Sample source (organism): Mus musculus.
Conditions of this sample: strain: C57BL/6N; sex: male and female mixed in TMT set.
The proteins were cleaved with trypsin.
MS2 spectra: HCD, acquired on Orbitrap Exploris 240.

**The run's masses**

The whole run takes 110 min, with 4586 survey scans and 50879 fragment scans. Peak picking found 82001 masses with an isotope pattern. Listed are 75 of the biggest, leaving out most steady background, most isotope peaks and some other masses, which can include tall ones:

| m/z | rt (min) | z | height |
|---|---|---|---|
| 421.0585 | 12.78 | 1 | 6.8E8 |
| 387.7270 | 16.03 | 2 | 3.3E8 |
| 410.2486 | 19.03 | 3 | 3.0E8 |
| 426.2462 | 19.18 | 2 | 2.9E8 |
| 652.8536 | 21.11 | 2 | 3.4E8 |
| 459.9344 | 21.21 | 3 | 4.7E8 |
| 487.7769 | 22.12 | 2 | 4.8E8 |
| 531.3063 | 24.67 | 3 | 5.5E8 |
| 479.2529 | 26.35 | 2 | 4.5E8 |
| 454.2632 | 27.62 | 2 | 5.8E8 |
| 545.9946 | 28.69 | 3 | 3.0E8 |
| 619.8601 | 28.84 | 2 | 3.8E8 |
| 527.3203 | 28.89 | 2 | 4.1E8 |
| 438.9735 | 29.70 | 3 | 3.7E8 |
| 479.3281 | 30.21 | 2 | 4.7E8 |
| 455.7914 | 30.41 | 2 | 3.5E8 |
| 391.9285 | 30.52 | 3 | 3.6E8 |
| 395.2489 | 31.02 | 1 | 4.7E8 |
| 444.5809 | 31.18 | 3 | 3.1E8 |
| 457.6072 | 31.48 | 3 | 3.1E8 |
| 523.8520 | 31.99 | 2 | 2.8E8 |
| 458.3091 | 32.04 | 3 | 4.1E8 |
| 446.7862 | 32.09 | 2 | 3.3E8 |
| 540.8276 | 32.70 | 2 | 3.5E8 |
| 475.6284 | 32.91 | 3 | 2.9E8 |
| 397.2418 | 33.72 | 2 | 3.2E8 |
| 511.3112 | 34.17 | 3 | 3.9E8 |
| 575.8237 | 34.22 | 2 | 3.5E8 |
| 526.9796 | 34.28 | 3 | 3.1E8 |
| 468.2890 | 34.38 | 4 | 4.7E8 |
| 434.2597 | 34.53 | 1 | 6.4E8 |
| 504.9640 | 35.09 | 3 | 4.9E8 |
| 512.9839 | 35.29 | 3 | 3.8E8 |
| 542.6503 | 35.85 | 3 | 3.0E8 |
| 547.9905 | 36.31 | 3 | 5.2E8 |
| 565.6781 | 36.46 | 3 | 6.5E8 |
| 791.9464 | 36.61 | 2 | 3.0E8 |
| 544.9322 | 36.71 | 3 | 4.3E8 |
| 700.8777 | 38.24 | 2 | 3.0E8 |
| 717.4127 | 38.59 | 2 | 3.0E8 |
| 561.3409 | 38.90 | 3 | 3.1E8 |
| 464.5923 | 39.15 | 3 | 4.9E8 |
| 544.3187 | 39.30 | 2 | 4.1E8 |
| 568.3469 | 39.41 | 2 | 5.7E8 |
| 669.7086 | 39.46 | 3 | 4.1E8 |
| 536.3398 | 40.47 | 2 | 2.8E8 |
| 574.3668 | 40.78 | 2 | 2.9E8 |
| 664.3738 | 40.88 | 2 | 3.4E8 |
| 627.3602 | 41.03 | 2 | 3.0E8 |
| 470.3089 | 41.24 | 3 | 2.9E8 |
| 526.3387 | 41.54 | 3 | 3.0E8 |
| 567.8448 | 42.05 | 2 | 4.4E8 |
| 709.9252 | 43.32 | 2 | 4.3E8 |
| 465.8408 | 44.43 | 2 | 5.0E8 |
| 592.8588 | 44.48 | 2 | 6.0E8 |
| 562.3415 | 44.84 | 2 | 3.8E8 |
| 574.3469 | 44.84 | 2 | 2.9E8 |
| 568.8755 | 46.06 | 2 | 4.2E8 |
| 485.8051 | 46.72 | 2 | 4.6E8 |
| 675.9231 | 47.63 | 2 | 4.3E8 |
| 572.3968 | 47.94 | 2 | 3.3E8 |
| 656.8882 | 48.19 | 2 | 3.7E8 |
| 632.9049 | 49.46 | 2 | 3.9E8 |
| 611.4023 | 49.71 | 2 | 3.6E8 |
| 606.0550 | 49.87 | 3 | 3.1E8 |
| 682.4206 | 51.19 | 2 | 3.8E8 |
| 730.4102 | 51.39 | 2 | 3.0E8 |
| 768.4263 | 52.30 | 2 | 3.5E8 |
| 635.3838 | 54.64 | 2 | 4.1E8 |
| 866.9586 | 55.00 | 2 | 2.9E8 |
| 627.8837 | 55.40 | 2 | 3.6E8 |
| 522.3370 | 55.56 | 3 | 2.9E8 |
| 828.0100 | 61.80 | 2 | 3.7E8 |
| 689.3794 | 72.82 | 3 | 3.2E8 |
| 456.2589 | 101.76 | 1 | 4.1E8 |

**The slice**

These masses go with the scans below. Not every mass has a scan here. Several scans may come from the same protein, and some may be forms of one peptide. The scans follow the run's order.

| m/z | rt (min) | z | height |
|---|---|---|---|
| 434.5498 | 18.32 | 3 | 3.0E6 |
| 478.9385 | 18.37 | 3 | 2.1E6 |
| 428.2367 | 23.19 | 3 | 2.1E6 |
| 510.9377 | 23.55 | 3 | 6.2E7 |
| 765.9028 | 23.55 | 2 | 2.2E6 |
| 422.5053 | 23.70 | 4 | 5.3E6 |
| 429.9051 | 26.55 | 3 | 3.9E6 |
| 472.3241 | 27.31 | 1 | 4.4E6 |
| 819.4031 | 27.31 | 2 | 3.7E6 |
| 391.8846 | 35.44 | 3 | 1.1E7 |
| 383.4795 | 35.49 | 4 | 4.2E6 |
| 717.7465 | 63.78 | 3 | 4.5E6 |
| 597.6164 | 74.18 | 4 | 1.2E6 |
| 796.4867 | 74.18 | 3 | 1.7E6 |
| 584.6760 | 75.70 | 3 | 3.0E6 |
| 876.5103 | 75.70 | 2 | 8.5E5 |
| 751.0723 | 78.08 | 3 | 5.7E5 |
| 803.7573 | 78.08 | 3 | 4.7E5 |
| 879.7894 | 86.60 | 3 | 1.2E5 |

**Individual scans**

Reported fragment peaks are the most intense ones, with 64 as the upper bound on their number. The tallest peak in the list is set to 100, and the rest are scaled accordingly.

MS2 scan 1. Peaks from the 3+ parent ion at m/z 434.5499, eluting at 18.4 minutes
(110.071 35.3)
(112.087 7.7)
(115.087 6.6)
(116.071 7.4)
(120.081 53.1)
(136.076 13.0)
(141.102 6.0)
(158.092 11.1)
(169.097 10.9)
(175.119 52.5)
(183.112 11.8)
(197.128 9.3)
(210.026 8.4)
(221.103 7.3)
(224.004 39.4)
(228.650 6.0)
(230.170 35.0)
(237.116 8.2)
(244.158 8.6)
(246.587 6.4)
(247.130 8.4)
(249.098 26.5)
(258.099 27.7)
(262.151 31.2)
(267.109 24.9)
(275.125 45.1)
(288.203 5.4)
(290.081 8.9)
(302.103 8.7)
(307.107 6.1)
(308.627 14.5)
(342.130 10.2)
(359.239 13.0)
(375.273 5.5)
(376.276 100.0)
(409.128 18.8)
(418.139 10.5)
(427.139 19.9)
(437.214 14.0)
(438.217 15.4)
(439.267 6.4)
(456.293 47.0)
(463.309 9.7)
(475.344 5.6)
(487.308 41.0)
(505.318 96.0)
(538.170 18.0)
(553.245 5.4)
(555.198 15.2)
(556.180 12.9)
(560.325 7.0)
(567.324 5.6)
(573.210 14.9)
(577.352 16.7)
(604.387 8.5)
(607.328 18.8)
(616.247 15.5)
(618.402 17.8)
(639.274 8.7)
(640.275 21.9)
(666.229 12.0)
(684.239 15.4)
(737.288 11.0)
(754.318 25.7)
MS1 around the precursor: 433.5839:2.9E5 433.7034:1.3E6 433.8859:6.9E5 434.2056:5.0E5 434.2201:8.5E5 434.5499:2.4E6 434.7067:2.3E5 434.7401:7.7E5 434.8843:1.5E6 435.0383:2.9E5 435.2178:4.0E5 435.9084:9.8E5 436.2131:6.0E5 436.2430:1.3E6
Annotation: 376.28 (y1 +K[TMT6plex]) | 505.32 (y2 +E) | 618.40 (y3 +L) | 267.11 (b2 +EH) | 427.14 (b3 +C[Carbamidomethyl]) | 556.18 (b4 +E) | 684.24 (b5 +Q) | 487.31 (y2-H2O) | 244.16 (y2-H2O 2+) | 249.10 (b2-H2O) | 409.13 (b3-H2O) | 538.17 (b4-H2O) | 666.23 (b5-H2O) | 418.14 (int. C[Carbamidomethyl]EQ) | 555.20 (int. HC[Carbamidomethyl]EQ) | 110.07 (imm H) | 230.17 (intact tag)
Suggested sequence: EHC[Carbamidomethyl]EQLEK[TMT6plex]
Certainty: almost certain, 99%

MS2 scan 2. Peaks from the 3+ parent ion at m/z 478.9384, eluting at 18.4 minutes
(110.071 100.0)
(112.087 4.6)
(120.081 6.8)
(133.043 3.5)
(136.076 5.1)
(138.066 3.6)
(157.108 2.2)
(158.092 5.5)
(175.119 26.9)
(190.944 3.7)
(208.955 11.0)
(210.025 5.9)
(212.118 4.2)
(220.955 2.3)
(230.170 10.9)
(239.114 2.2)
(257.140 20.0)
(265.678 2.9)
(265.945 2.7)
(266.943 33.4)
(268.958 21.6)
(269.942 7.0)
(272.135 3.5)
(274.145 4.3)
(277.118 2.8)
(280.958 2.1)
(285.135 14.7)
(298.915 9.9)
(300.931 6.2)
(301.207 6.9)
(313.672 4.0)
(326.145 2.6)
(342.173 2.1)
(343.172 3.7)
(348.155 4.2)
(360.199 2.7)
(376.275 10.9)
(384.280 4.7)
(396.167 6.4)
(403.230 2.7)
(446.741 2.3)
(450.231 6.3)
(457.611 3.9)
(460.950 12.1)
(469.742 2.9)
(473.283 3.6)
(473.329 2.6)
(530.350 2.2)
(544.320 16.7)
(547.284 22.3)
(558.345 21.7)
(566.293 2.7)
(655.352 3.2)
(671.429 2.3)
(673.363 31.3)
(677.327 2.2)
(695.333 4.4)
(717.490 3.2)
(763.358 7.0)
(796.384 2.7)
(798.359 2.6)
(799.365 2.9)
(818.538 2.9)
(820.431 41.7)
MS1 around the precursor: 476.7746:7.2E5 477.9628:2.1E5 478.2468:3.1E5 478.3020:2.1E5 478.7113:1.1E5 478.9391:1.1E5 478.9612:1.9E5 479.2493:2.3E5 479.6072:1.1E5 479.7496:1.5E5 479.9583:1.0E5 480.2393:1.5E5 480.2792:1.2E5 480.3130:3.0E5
Annotation: none
Suggested sequence: none found

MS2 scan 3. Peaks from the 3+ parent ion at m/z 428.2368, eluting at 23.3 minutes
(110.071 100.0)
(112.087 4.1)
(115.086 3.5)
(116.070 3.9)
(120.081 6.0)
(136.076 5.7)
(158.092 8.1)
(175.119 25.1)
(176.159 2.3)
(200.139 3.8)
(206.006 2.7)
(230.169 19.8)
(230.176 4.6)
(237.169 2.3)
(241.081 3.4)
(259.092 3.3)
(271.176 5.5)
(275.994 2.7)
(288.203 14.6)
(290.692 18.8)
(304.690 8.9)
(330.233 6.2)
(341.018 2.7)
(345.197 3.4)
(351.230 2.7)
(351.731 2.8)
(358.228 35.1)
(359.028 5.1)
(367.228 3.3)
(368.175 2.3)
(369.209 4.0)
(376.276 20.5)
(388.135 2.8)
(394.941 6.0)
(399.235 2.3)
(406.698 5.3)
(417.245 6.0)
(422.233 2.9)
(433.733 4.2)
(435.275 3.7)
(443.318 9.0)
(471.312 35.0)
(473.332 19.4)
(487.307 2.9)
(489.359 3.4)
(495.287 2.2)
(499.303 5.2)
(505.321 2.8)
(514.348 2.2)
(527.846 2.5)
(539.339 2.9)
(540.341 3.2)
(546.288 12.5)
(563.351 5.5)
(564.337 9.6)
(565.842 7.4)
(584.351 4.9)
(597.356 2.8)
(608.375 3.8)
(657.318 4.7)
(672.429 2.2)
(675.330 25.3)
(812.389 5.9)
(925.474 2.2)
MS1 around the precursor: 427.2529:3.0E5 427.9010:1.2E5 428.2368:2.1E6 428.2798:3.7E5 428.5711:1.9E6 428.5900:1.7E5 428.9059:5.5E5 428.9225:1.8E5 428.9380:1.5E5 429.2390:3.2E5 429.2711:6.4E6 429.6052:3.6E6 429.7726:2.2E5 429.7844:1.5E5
Annotation: 175.12 (y1 +R) | 288.20 (y2 +I) | 417.25 (y3 +E) | 546.29 (y4 +E) | 675.33 (y5 +E) | 812.39 (y6 +H) | 406.70 (y6 2+) | 925.47 (y7 +I) | 358.23 (b1 +[TMT6plex]-Q) | 471.31 (b2 +I) | 608.38 (b3 +H) | 304.69 (b3 2+) | 369.21 (b4 2+ +E) | 433.73 (b5 2+ +E) | 158.09 (y1-NH3) | 271.18 (y2-NH3) | 399.24 (y3-H2O) | 657.32 (y5-H2O) | 330.23 (a1) | 443.32 (a2) | 422.23 (p-H2O 3+) | 241.08 (int. EE-H2O) | 259.09 (int. EE) | 388.14 (int. EEE) | 110.07 (imm H) | 112.09 (imm R-NH3) | 230.17 (intact tag)
Suggested sequence: [TMT6plex]-QIHEEEIR
Certainty: almost certain, 99%

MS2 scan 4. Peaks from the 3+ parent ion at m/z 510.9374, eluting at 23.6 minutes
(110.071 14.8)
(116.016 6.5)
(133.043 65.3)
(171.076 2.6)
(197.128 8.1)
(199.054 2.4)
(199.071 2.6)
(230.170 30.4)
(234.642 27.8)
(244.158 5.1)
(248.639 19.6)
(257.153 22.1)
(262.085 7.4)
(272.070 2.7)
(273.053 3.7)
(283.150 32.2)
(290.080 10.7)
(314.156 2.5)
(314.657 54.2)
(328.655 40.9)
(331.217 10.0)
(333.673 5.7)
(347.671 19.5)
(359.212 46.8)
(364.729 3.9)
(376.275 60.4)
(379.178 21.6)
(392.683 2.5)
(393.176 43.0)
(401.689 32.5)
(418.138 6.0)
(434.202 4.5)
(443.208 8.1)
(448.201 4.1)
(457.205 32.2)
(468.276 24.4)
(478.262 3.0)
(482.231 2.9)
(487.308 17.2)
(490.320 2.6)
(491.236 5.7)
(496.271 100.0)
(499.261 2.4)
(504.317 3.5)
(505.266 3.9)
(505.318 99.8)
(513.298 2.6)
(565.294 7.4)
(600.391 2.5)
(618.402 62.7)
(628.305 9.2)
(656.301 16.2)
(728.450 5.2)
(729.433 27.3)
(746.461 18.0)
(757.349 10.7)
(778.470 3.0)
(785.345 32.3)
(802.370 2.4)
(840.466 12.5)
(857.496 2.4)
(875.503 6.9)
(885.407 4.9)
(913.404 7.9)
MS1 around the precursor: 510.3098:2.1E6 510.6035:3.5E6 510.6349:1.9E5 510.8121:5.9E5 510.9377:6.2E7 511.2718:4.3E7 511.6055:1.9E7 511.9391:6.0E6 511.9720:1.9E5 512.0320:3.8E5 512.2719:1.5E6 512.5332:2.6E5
Against scan 1, the neutral mass is about 229.16 Da heavier. The peaks in common include scan 1's y1, y2 and y3. Moved by the same mass: scan 1's b2 to 496.27, b3 to 656.30, b4 to 785.35, b5 to 913.40.
Annotation: 376.28 (y1 +K[TMT6plex]) | 505.32 (y2 +E) | 618.40 (y3 +L) | 746.46 (y4 +Q) | 875.50 (y5 +E) | 359.21 (b1 +[TMT6plex]-E) | 496.27 (b2 +H) | 248.64 (b2 2+) | 656.30 (b3 +C[Carbamidomethyl]) | 328.66 (b3 2+) | 785.35 (b4 +E) | 393.18 (b4 2+) | 913.40 (b5 +Q) | 457.21 (b5 2+) | 487.31 (y2-H2O) | 244.16 (y2-H2O 2+) | 600.39 (y3-H2O) | 728.45 (y4-H2O) | 729.43 (y4-NH3) | 364.73 (y4-H2O 2+) | 857.50 (y5-H2O) | 478.26 (b2-H2O) | 448.20 (b5-H2O 2+) | 331.22 (a1) | 468.28 (a2) | 628.31 (a3) | 757.35 (a4) | 885.41 (a5) | 505.27 (p-NH3 3+) | 262.09 (int. C[Carbamidomethyl]E-CO) | 272.07 (int. C[Carbamidomethyl]E-H2O) | 290.08 (int. C[Carbamidomethyl]E) | 418.14 (int. C[Carbamidomethyl]EQ) | 110.07 (imm H) | 133.04 (imm C(cam)) | 230.17 (intact tag)
Suggested sequence: [TMT6plex]-EHC[Carbamidomethyl]EQLEK[TMT6plex]
Certainty: almost certain, 99%

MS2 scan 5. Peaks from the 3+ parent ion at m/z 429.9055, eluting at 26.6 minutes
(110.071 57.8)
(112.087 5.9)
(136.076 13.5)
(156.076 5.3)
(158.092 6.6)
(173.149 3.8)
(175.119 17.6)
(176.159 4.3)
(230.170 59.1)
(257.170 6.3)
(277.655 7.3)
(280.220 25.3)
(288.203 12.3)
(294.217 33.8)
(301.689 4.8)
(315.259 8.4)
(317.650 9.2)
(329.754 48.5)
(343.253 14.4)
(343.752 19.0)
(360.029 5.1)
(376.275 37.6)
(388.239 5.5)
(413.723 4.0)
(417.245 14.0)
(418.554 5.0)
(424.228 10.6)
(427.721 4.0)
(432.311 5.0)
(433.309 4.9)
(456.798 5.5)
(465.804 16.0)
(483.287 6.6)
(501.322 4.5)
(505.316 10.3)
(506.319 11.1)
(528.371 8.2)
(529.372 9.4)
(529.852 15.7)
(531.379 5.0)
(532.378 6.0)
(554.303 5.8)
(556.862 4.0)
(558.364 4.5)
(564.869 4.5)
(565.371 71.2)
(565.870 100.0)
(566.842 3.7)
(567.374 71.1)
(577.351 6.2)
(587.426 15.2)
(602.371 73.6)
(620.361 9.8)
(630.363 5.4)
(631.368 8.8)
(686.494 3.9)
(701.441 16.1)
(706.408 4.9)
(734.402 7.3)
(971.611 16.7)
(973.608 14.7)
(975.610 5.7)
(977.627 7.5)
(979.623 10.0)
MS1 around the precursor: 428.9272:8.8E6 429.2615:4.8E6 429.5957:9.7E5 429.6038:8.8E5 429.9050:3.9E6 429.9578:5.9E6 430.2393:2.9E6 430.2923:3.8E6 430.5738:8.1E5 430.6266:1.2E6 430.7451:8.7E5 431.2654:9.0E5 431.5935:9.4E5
Annotation: 175.12 (y1 +R) | 288.20 (y2 +I) | 417.25 (y3 +E) | 554.30 (y4 +H) | 277.66 (y4 2+) | 343.25 (b1 +[TMT6plex]-L) | 506.32 (b2 +Y) | 620.36 (b3 +N) | 734.40 (b4 +N) | 158.09 (y1-NH3) | 427.72 (b5-NH3 2+) | 315.26 (a1) | 706.41 (a4) | 424.23 (p-NH3 3+) | 110.07 (imm H) | 112.09 (imm R-NH3) | 136.08 (imm Y) | 230.17 (intact tag)
Suggested sequence: [TMT6plex]-LYNNHEIR
Certainty: almost certain, 99%

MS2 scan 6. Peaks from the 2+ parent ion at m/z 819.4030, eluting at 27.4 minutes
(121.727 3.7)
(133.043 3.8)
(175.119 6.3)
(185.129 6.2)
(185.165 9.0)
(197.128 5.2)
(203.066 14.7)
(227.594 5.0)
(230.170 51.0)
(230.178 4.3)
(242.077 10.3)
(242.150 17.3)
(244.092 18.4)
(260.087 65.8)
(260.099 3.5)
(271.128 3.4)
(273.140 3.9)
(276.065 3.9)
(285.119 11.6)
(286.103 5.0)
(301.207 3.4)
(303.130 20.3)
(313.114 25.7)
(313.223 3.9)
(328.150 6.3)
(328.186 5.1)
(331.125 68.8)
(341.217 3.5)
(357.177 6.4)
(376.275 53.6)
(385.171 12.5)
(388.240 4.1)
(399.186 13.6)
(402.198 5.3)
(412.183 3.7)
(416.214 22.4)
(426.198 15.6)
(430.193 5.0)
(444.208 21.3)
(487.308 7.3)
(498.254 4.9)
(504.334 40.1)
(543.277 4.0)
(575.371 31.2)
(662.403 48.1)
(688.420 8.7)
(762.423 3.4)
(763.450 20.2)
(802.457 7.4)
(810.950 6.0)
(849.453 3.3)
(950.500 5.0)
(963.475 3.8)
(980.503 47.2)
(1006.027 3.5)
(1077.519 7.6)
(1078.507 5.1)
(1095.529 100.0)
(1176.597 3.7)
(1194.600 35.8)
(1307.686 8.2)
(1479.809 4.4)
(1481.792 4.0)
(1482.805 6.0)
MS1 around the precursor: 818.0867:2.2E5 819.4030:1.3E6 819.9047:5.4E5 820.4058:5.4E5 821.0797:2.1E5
Annotation: 376.28 (y1 +K[TMT6plex]) | 504.33 (y2 +Q) | 575.37 (y3 +A) | 662.40 (y4 +S) | 763.45 (y5 +T) | 980.50 (y7 +C[Carbamidomethyl]G) | 1095.53 (y8 +D) | 1194.60 (y9 +V) | 1307.69 (y10 +L) | 203.07 (b2 +SD) | 260.09 (b3 +G) | 331.13 (b4 +A) | 444.21 (b5 +L) | 543.28 (b6 +V) | 487.31 (y2-NH3) | 802.46 (y6-H2O) | 963.48 (y7-NH3) | 1077.52 (y8-H2O) | 1078.51 (y8-NH3) | 1176.60 (y9-H2O) | 242.08 (b3-H2O) | 313.11 (b4-H2O) | 426.20 (b5-H2O) | 303.13 (a4) | 416.21 (a5) | 185.13 (int. AL) | 242.15 (int. GAL) | 244.09 (int. DGA) | 276.07 (int. DC[Carbamidomethyl]) | 328.19 (int. LVD) | 341.22 (int. GALV) | 357.18 (int. DGAL) | 133.04 (imm C(cam)) | 230.17 (intact tag)
Suggested sequence: SDGALVDC[Carbamidomethyl]GTSAQK[TMT6plex]
Certainty: almost certain, 99%

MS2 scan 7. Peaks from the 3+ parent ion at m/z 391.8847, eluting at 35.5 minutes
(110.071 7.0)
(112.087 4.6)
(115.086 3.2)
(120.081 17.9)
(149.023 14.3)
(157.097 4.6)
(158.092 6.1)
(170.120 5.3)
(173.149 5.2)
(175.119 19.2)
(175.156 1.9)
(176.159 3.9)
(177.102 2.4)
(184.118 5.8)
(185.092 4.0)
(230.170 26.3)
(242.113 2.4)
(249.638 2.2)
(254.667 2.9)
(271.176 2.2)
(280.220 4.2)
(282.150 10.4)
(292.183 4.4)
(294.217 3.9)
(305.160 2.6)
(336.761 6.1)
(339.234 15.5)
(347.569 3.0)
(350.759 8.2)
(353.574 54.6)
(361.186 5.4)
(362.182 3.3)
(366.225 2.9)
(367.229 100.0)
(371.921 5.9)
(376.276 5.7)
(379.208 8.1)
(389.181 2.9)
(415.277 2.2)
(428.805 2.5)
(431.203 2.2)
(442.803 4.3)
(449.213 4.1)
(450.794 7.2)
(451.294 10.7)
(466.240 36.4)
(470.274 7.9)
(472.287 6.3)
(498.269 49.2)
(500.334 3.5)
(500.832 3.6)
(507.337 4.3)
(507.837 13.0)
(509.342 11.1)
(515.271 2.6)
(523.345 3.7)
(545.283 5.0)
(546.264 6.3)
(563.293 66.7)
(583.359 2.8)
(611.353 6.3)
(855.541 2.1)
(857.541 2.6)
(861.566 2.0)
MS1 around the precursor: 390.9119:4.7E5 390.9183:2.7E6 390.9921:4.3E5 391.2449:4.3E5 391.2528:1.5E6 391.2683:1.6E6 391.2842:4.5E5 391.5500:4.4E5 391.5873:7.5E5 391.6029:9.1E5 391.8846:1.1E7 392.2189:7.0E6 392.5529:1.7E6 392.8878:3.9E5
Annotation: 175.12 (y1 +R) | 379.21 (y3 +GF) | 466.24 (y4 +S) | 563.29 (y5 +P) | 282.15 (y5 2+) | 367.23 (b1 +[TMT6plex]-H) | 184.12 (b1 2+) | 498.27 (b2 +M) | 249.64 (b2 2+) | 611.35 (b3 +L) | 158.09 (y1-NH3) | 305.16 (y2-NH3) | 362.18 (y3-NH3) | 449.21 (y4-NH3) | 545.28 (y5-H2O) | 546.26 (y5-NH3) | 339.23 (a1) | 470.27 (a2) | 583.36 (a3) | 157.10 (int. PS-CO) | 185.09 (int. PS) | 242.11 (int. PSG) | 389.18 (int. PSGF) | 110.07 (imm H) | 112.09 (imm R-NH3) | 120.08 (imm F) | 230.17 (intact tag)
Suggested sequence: [TMT6plex]-HMLPSGFR
Certainty: almost certain, 99%

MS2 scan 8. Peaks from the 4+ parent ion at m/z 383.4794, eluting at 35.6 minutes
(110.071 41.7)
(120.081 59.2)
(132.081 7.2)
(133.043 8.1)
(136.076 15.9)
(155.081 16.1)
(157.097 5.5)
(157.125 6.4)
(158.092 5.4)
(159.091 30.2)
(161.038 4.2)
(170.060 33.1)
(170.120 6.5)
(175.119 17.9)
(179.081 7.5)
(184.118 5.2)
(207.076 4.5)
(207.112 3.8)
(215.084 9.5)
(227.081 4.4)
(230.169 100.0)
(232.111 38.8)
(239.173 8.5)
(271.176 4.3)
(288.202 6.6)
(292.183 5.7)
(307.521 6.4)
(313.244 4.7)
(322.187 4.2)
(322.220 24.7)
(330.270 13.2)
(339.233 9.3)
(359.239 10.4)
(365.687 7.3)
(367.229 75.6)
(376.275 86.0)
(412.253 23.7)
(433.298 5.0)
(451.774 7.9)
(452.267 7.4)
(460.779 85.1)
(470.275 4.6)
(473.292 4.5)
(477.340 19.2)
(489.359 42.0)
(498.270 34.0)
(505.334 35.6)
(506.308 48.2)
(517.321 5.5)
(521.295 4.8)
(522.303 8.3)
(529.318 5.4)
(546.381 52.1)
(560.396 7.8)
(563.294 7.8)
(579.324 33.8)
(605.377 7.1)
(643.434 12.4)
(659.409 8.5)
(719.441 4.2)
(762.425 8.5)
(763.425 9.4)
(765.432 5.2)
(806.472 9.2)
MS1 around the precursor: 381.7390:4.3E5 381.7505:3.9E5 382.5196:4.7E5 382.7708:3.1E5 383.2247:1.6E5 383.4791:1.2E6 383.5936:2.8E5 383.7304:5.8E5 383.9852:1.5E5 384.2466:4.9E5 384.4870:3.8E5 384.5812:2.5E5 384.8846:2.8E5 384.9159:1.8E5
Against scan 7, this peptide measures about 357.26 Da heavier. The peaks in common include that scan's b1, b1 2+ and b2. Shifted by that mass, divided by the ion's charge: that scan's y5 2+ to 460.78 (y6 2+ here).
Annotation: 376.28 (y1 +K[TMT6plex]) | 412.25 (y5 2+) | 460.78 (y6 2+ +P) | 307.52 (y6 3+) | 517.32 (y7 2+ +L) | 367.23 (b1 +[TMT6plex]-H) | 184.12 (b1 2+) | 498.27 (b2 +M) | 719.44 (y4-NH3) | 806.47 (y5-NH3) | 451.77 (y6-H2O 2+) | 452.27 (y6-NH3 2+) | 339.23 (a1) | 470.28 (a2) | 110.07 (imm H) | 120.08 (imm F) | 230.17 (intact tag)
Suggested sequence: [TMT6plex]-HMLPSGFRK[TMT6plex]
Certainty: almost certain, 98%

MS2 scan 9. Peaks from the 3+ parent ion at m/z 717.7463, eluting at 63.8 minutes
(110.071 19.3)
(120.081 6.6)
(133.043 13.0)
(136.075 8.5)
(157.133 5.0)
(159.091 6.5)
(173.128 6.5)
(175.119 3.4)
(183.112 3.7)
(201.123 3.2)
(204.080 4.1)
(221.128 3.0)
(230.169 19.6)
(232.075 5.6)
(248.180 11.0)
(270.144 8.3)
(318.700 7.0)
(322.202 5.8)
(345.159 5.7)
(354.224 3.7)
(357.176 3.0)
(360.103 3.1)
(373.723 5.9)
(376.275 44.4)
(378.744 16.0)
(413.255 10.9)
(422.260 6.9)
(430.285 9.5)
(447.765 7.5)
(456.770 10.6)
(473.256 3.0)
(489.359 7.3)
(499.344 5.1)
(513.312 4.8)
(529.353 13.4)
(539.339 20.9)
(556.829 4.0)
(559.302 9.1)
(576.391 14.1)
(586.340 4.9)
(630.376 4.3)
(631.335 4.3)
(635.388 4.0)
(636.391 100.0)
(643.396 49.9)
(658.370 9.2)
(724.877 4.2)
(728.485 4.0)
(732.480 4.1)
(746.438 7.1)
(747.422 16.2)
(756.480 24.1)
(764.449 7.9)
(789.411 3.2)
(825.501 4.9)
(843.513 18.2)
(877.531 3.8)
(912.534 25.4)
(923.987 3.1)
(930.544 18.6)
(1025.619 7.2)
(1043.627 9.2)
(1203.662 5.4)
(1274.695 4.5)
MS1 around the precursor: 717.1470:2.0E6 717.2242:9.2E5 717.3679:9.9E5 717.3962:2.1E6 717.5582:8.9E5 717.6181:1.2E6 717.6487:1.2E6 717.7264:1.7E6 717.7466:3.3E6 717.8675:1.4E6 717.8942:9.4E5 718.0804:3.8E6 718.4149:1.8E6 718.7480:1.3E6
Annotation: 376.28 (y1 +K[TMT6plex]) | 539.34 (y2 +Y) | 636.39 (y3 +P) | 318.70 (y3 2+) | 764.45 (y4 +Q) | 877.53 (y5 +L) | 430.29 (b2 +[TMT6plex]-TV) | 529.35 (b3 +V) | 643.40 (b4 +N) | 756.48 (b5 +I) | 843.51 (b6 +S) | 930.54 (b7 +S) | 1043.63 (b8 +L) | 1203.66 (b9 +C[Carbamidomethyl]) | 1274.70 (b10 +A) | 746.44 (y4-H2O) | 747.42 (y4-NH3) | 825.50 (b6-H2O) | 912.53 (b7-H2O) | 1025.62 (b8-H2O) | 728.49 (a5) | 173.13 (int. IS-CO) | 183.11 (int. IS-H2O) | 201.12 (int. IS) | 204.08 (int. C[Carbamidomethyl]A-CO) | 232.08 (int. C[Carbamidomethyl]A) | 345.16 (int. LC[Carbamidomethyl]A) | 133.04 (imm C(cam)) | 136.08 (imm Y) | 230.17 (intact tag)
Suggested sequence: [TMT6plex]-TVVNISSLC[Carbamidomethyl]ALQPYK[TMT6plex]
Certainty: almost certain, 99%

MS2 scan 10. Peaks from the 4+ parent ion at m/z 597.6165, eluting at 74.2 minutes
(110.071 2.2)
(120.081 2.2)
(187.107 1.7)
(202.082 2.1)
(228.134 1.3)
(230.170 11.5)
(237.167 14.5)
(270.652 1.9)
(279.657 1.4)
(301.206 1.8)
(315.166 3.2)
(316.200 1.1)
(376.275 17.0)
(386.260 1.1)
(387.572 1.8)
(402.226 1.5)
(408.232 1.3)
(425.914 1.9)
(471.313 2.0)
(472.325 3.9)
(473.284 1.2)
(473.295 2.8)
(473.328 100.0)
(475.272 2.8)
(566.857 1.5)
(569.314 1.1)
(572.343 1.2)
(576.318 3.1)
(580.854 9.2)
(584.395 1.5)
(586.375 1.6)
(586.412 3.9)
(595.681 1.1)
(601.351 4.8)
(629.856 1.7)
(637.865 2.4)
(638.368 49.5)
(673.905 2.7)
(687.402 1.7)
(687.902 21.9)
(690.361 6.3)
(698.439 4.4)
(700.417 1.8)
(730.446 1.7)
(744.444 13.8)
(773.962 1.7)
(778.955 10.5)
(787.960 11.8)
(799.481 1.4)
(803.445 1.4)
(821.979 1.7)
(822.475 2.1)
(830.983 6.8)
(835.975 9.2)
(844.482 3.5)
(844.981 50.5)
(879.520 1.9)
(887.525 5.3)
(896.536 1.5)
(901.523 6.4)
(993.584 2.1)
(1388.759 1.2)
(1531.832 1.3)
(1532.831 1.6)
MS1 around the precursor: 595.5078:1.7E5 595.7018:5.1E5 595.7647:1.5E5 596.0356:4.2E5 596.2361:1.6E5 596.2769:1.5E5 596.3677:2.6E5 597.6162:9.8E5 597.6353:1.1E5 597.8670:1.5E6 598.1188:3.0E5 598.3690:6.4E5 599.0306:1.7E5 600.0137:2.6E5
Annotation: 376.28 (y1 +K[TMT6plex]) | 473.33 (y2 +P) | 237.17 (y2 2+) | 586.41 (y3 +I) | 301.21 (b1 +[TMT6plex]-A) | 475.27 (b3 +SS) | 576.32 (b4 +T) | 690.36 (b5 +N) | 803.45 (b6 +L) | 580.85 (b7 2+ +K[TMT6plex]) | 638.37 (b8 2+ +D) | 687.90 (b9 2+ +V) | 744.44 (b10 2+ +L) | 787.96 (b11 2+ +S) | 844.98 (b12 2+ +N) | 901.52 (b13 2+ +L) | 572.34 (b7-NH3 2+) | 629.86 (b8-NH3 2+) | 778.96 (b11-H2O 2+) | 835.98 (b12-H2O 2+) | 202.08 (int. SN) | 228.13 (int. NL) | 315.17 (int. LSN) | 473.30 (int. K[TMT6plex]D) | 586.38 (int. LK[TMT6plex]D) | 700.42 (int. NLK[TMT6plex]D) | 230.17 (intact tag)
Suggested sequence: [TMT6plex]-ASSTNLK[TMT6plex]DVLSNLIPK[TMT6plex]
Certainty: almost certain, 99%

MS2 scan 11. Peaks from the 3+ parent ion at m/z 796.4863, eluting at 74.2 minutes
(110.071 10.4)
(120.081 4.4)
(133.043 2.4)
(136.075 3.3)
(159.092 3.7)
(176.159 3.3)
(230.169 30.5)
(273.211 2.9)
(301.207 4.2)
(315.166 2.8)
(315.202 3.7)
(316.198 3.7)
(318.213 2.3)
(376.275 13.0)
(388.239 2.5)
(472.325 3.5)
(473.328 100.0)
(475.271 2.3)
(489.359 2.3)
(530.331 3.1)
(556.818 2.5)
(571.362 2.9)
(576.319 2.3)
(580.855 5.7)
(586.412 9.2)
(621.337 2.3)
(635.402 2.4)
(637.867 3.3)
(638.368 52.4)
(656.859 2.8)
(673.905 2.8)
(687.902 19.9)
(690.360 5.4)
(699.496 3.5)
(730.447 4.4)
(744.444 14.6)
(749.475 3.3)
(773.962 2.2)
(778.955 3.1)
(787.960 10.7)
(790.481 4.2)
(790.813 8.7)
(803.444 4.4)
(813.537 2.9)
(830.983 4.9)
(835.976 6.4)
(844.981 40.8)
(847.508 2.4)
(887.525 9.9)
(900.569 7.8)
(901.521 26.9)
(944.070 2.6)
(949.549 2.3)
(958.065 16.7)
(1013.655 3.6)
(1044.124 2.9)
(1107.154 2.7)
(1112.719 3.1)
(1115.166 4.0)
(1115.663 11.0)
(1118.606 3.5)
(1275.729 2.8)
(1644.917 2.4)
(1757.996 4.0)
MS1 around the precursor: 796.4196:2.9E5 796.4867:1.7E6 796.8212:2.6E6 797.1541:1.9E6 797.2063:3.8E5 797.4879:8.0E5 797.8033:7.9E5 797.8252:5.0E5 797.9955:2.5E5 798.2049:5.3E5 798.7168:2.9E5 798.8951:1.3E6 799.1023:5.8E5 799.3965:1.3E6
The same neutral mass as scan 10, at another charge and at about the same time. The peaks in common include that scan's b9 2+, b10 2+, b11 2+, b12 2+, b13 2+, y1, y2 and y3.
Annotation: 376.28 (y1 +K[TMT6plex]) | 473.33 (y2 +P) | 586.41 (y3 +I) | 699.50 (y4 +L) | 813.54 (y5 +N) | 900.57 (y6 +S) | 1013.66 (y7 +L) | 1112.72 (y8 +V) | 1044.12 (y15 2+) | 301.21 (b1 +[TMT6plex]-A) | 388.24 (b2 +S) | 475.27 (b3 +S) | 576.32 (b4 +T) | 690.36 (b5 +N) | 803.44 (b6 +L) | 580.86 (b7 2+ +K[TMT6plex]) | 1275.73 (b8 +D) | 638.37 (b8 2+) | 687.90 (b9 2+ +V) | 744.44 (b10 2+ +L) | 787.96 (b11 2+ +S) | 844.98 (b12 2+ +N) | 901.52 (b13 2+ +L) | 958.07 (b14 2+ +I) | 778.96 (b11-H2O 2+) | 835.98 (b12-H2O 2+) | 949.55 (b14-NH3 2+) | 273.21 (a1) | 790.48 (p-H2O 3+) | 790.81 (p-NH3 3+) | 315.17 (int. LSN) | 230.17 (intact tag)
Suggested sequence: [TMT6plex]-ASSTNLK[TMT6plex]DVLSNLIPK[TMT6plex]
Certainty: almost certain, 99%

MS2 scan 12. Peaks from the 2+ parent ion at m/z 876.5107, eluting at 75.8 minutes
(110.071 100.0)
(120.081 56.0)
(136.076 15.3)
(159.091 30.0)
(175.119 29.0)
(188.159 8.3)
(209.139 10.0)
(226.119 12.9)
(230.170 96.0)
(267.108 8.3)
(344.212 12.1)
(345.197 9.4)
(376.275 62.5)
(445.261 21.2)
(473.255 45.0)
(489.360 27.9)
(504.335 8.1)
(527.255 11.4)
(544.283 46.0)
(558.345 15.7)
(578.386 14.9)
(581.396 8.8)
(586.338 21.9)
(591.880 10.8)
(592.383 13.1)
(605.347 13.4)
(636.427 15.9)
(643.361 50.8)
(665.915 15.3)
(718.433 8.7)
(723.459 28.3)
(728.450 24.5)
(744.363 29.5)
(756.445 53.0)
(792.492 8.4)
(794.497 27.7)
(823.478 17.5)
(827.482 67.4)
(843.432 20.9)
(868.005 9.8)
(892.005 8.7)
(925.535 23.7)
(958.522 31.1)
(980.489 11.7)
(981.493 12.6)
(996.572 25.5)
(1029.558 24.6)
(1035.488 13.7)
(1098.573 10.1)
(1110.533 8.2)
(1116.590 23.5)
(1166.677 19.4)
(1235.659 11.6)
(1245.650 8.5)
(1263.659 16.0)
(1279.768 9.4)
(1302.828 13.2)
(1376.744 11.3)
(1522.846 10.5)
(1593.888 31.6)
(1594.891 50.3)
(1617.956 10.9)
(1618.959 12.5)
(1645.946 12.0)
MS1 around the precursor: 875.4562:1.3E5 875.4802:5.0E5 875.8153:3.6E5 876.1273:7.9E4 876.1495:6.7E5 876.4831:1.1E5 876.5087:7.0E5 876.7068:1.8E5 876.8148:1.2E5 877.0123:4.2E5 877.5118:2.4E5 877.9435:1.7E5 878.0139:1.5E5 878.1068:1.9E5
Annotation: 376.28 (y1 +K[TMT6plex]) | 489.36 (y2 +L) | 636.43 (y3 +F) | 723.46 (y4 +S) | 794.50 (y5 +A) | 925.54 (y6 +M) | 996.57 (y7 +A) | 1166.68 (y9 +GL) | 1279.77 (y10 +L) | 344.21 (b2 +[TMT6plex]-GG) | 473.26 (b3 +E) | 586.34 (b4 +L) | 643.36 (b5 +G) | 756.45 (b6 +L) | 827.48 (b7 +A) | 958.52 (b8 +M) | 1029.56 (b9 +A) | 1116.59 (b10 +S) | 1263.66 (b11 +F) | 1376.74 (b12 +L) | 1098.57 (b10-H2O) | 1245.65 (b11-H2O) | 445.26 (a3) | 558.35 (a4) | 728.45 (a6) | 1235.66 (a11) | 120.08 (imm F) | 230.17 (intact tag)
Suggested sequence: [TMT6plex]-GGELGLAMASFLK[TMT6plex]
Certainty: almost certain, 99%
Likely also present: [TMT6plex]-VLRPGGLLFFWEHVAEPQGSR, charge 3, m/z 875.48; its peaks: 175.12 (y1) | 544.28 (y5) | 744.36 (y7) | 843.43 (y8) | 980.49 (y9)

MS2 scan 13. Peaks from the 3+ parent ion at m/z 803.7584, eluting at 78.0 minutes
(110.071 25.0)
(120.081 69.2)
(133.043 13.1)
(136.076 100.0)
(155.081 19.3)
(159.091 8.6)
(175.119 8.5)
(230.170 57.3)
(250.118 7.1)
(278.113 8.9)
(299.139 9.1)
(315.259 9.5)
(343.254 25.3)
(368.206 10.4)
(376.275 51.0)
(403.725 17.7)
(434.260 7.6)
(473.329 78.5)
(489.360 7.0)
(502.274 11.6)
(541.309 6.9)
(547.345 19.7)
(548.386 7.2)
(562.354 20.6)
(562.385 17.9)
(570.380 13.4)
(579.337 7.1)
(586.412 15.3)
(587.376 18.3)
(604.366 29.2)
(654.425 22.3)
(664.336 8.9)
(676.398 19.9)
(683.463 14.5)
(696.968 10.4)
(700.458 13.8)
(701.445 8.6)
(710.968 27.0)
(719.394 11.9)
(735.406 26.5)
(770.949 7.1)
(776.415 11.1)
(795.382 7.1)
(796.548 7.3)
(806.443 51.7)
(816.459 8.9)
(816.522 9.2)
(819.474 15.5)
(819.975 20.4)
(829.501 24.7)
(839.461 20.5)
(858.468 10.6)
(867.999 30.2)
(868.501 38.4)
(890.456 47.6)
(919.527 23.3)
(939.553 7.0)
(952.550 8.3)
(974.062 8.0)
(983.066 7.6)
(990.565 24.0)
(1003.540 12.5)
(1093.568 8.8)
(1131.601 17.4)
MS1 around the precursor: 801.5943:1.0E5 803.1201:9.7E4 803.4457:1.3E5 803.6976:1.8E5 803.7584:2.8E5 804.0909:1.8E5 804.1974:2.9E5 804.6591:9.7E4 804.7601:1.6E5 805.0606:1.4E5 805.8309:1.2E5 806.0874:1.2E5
Annotation: 376.28 (y1 +K[TMT6plex]) | 473.33 (y2 +P) | 586.41 (y3 +L) | 701.45 (y4 +D) | 816.46 (y5 +D) | 1093.57 (y7 +NY) | 434.26 (b2 +[TMT6plex]-GF) | 604.37 (b4 +AV) | 735.41 (b5 +M) | 806.44 (b6 +A) | 919.53 (b7 +L) | 990.57 (b8 +A) | 120.08 (imm F) | 136.08 (imm Y) | 230.17 (intact tag)
Suggested sequence: [TMT6plex]-GFAVMALAYYNYDDLPK[TMT6plex]
Certainty: almost certain, 99%
Likely also present: [TMT6plex]-FGIGDGNLQYYLYNWK[TMT6plex], charge 3, m/z 803.76; its peaks: 547.35 (b3) | 562.35 (y2) | 676.40 (y3) | 719.39 (b5) | 776.42 (b6) | 839.46 (y4) | 890.46 (b7) | 952.55 (y5) | 1003.54 (b8) | 1131.60 (b9)

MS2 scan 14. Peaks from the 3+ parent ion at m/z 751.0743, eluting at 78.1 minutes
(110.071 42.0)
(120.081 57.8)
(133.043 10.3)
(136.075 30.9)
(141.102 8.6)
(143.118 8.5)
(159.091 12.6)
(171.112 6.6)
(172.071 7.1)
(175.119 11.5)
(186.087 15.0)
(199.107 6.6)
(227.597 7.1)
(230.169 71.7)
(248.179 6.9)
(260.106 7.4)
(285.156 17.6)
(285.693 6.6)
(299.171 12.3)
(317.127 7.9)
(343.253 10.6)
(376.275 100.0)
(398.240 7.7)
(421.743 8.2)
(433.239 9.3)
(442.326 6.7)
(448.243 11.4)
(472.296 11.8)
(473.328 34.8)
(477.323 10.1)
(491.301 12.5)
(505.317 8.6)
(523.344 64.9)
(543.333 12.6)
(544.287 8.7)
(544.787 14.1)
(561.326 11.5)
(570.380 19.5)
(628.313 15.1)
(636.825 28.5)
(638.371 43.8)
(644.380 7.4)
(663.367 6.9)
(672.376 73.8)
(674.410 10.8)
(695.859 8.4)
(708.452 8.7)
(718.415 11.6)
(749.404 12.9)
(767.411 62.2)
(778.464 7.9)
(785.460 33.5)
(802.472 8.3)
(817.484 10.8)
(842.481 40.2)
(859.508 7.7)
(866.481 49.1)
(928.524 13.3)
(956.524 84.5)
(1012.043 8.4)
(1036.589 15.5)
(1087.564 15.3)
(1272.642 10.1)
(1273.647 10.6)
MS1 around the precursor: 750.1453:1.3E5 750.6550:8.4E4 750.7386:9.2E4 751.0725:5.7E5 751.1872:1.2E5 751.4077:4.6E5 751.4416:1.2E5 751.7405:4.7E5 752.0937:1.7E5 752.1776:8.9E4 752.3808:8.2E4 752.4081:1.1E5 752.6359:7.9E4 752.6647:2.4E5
Annotation: 376.28 (y1 +K[TMT6plex]) | 523.34 (y2 +F) | 638.37 (y3 +D) | 767.41 (y4 +E) | 866.48 (y5 +V) | 1036.59 (y7 +GL) | 343.25 (b1 +[TMT6plex]-L) | 472.30 (b2 +E) | 543.33 (b3 +A) | 672.38 (b4 +E) | 785.46 (b5 +L) | 842.48 (b6 +G) | 956.52 (b7 +N) | 1087.56 (b8 +M) | 1272.64 (b10 +QG) | 749.40 (y4-H2O) | 644.38 (a4) | 928.52 (a7) | 143.12 (int. LG-CO) | 171.11 (int. LG) | 172.07 (int. GN) | 186.09 (int. QG) | 260.11 (int. MQ) | 285.16 (int. LGN) | 299.17 (int. QGL) | 317.13 (int. MQG) | 398.24 (int. QGLV) | 120.08 (imm F) | 230.17 (intact tag) | 1273.65 (b10 isotope)
Suggested sequence: [TMT6plex]-LEAELGNMQGLVEDFK[TMT6plex]
Certainty: almost certain, 99%

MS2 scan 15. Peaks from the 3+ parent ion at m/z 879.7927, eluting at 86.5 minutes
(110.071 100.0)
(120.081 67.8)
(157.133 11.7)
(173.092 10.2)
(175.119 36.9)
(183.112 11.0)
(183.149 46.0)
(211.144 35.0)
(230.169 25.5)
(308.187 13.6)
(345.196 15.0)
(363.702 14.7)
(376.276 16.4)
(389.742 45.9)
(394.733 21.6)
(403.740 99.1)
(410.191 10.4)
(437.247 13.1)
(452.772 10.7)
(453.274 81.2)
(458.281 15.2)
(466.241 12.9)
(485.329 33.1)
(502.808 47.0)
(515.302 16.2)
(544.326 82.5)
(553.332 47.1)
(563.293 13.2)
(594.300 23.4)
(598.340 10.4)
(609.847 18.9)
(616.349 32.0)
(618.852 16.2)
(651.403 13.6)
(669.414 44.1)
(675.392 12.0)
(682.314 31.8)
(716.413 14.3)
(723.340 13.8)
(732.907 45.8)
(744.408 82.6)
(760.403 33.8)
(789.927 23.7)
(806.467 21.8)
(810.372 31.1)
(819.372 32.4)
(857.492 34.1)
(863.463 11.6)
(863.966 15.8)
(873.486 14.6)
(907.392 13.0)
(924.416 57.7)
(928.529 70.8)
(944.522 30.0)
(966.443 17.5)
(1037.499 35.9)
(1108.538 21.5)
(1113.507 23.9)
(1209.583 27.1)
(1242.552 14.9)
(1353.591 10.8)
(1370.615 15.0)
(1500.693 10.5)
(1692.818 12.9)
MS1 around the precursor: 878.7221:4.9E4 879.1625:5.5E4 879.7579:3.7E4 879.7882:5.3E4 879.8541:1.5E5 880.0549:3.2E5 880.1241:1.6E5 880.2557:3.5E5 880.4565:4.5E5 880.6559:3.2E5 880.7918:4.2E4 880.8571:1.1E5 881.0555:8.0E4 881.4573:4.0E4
Annotation: 485.33 (b3 +[TMT6plex]-AAL) | 669.41 (b5 +PS) | 806.47 (b6 +H) | 403.74 (b6 2+) | 453.27 (b7 2+ +V) | 502.81 (b8 2+ +V) | 553.33 (b9 2+ +T) | 618.85 (b10 2+ +M) | 675.39 (b11 2+ +L) | 732.91 (b12 2+ +D) | 789.93 (b13 2+ +N) | 863.46 (b14 2+ +F) | 651.40 (b5-H2O) | 394.73 (b6-H2O 2+) | 544.33 (b9-H2O 2+) | 609.85 (b10-H2O 2+) | 183.15 (int. LP-CO) | 211.14 (int. LP) | 437.25 (int. HVVT) | 466.24 (int. TNLH) | 563.29 (int. PTNLH) | 110.07 (imm H) | 120.08 (imm F) | 230.17 (intact tag) | 863.97 (b14 2+ isotope)
Suggested sequence: [TMT6plex]-AALPSHVVTMLDNFPTNLHPM[Oxidation]S
Certainty: more likely than not, 80%
Close rivals: [TMT6plex]-AALPSHVVTMLDNFPTNLH[Oxidation]PMS (less likely, 5%)

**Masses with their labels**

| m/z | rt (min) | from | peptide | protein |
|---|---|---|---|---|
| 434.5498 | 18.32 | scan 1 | EHC[Carbamidomethyl]EQLEK[TMT6plex] | Uqcrh |
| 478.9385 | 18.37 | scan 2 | not assigned | - |
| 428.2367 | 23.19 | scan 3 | [TMT6plex]-QIHEEEIR | Krt8 (or a close relative) |
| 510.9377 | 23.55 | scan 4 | [TMT6plex]-EHC[Carbamidomethyl]EQLEK[TMT6plex] | Uqcrh |
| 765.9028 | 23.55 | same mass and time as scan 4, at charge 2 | [TMT6plex]-EHC[Carbamidomethyl]EQLEK[TMT6plex] | Uqcrh |
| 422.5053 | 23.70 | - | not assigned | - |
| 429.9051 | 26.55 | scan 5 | [TMT6plex]-LYNNHEIR | Syncrip |
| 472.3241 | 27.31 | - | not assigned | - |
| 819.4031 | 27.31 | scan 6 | SDGALVDC[Carbamidomethyl]GTSAQK[TMT6plex] | Spr |
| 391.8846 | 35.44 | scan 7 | [TMT6plex]-HMLPSGFR | Rpl32 |
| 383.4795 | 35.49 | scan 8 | [TMT6plex]-HMLPSGFRK[TMT6plex] | Rpl32 |
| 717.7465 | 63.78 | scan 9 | [TMT6plex]-TVVNISSLC[Carbamidomethyl]ALQPYK[TMT6plex] | Spr |
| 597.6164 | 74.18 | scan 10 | [TMT6plex]-ASSTNLK[TMT6plex]DVLSNLIPK[TMT6plex] | Cs |
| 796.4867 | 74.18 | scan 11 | [TMT6plex]-ASSTNLK[TMT6plex]DVLSNLIPK[TMT6plex] | Cs |
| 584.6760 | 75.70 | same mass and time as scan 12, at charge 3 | [TMT6plex]-GGELGLAMASFLK[TMT6plex] | Acot2 (or a close relative) |
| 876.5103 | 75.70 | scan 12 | [TMT6plex]-GGELGLAMASFLK[TMT6plex] | Acot2 (or a close relative) |
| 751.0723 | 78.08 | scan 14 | [TMT6plex]-LEAELGNMQGLVEDFK[TMT6plex] | Krt8 (or a close relative) |
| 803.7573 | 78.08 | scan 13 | [TMT6plex]-GFAVMALAYYNYDDLPK[TMT6plex] | Acot2 (or a close relative) |
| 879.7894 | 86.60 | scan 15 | [TMT6plex]-AALPSHVVTMLDNFPTNLHPM[Oxidation]S (site uncertain) | Cs |

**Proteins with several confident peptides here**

- Scans 3 and 14: 2 peptides of Keratin, type II cytoskeletal 8 (Krt8, P11679). These scans cover residues 167-182 and 232-239 of its 490 residues.
- Scans 6 and 9: 2 peptides of Sepiapterin reductase (Spr, Q64105). These scans cover residues 152-166 and 228-241 of its 261 residues.
- Scans 7 and 8: 2 peptides of Large ribosomal subunit protein eL32 (Rpl32, P62911). These scans cover residues 68-76 of its 135 residues.
- Scans 10, 11 and 15: 2 peptides of Citrate synthase, mitochondrial (Cs, Q9CZU6). These scans cover residues 28-43 and 145-166 of its 464 residues.
- Scans 12 and 13: 2 peptides of Acyl-coenzyme A thioesterase 2, mitochondrial (Acot2, Q9QYR9). These scans cover residues 223-239 and 275-287 of its 453 residues. Each could also come from a close relative.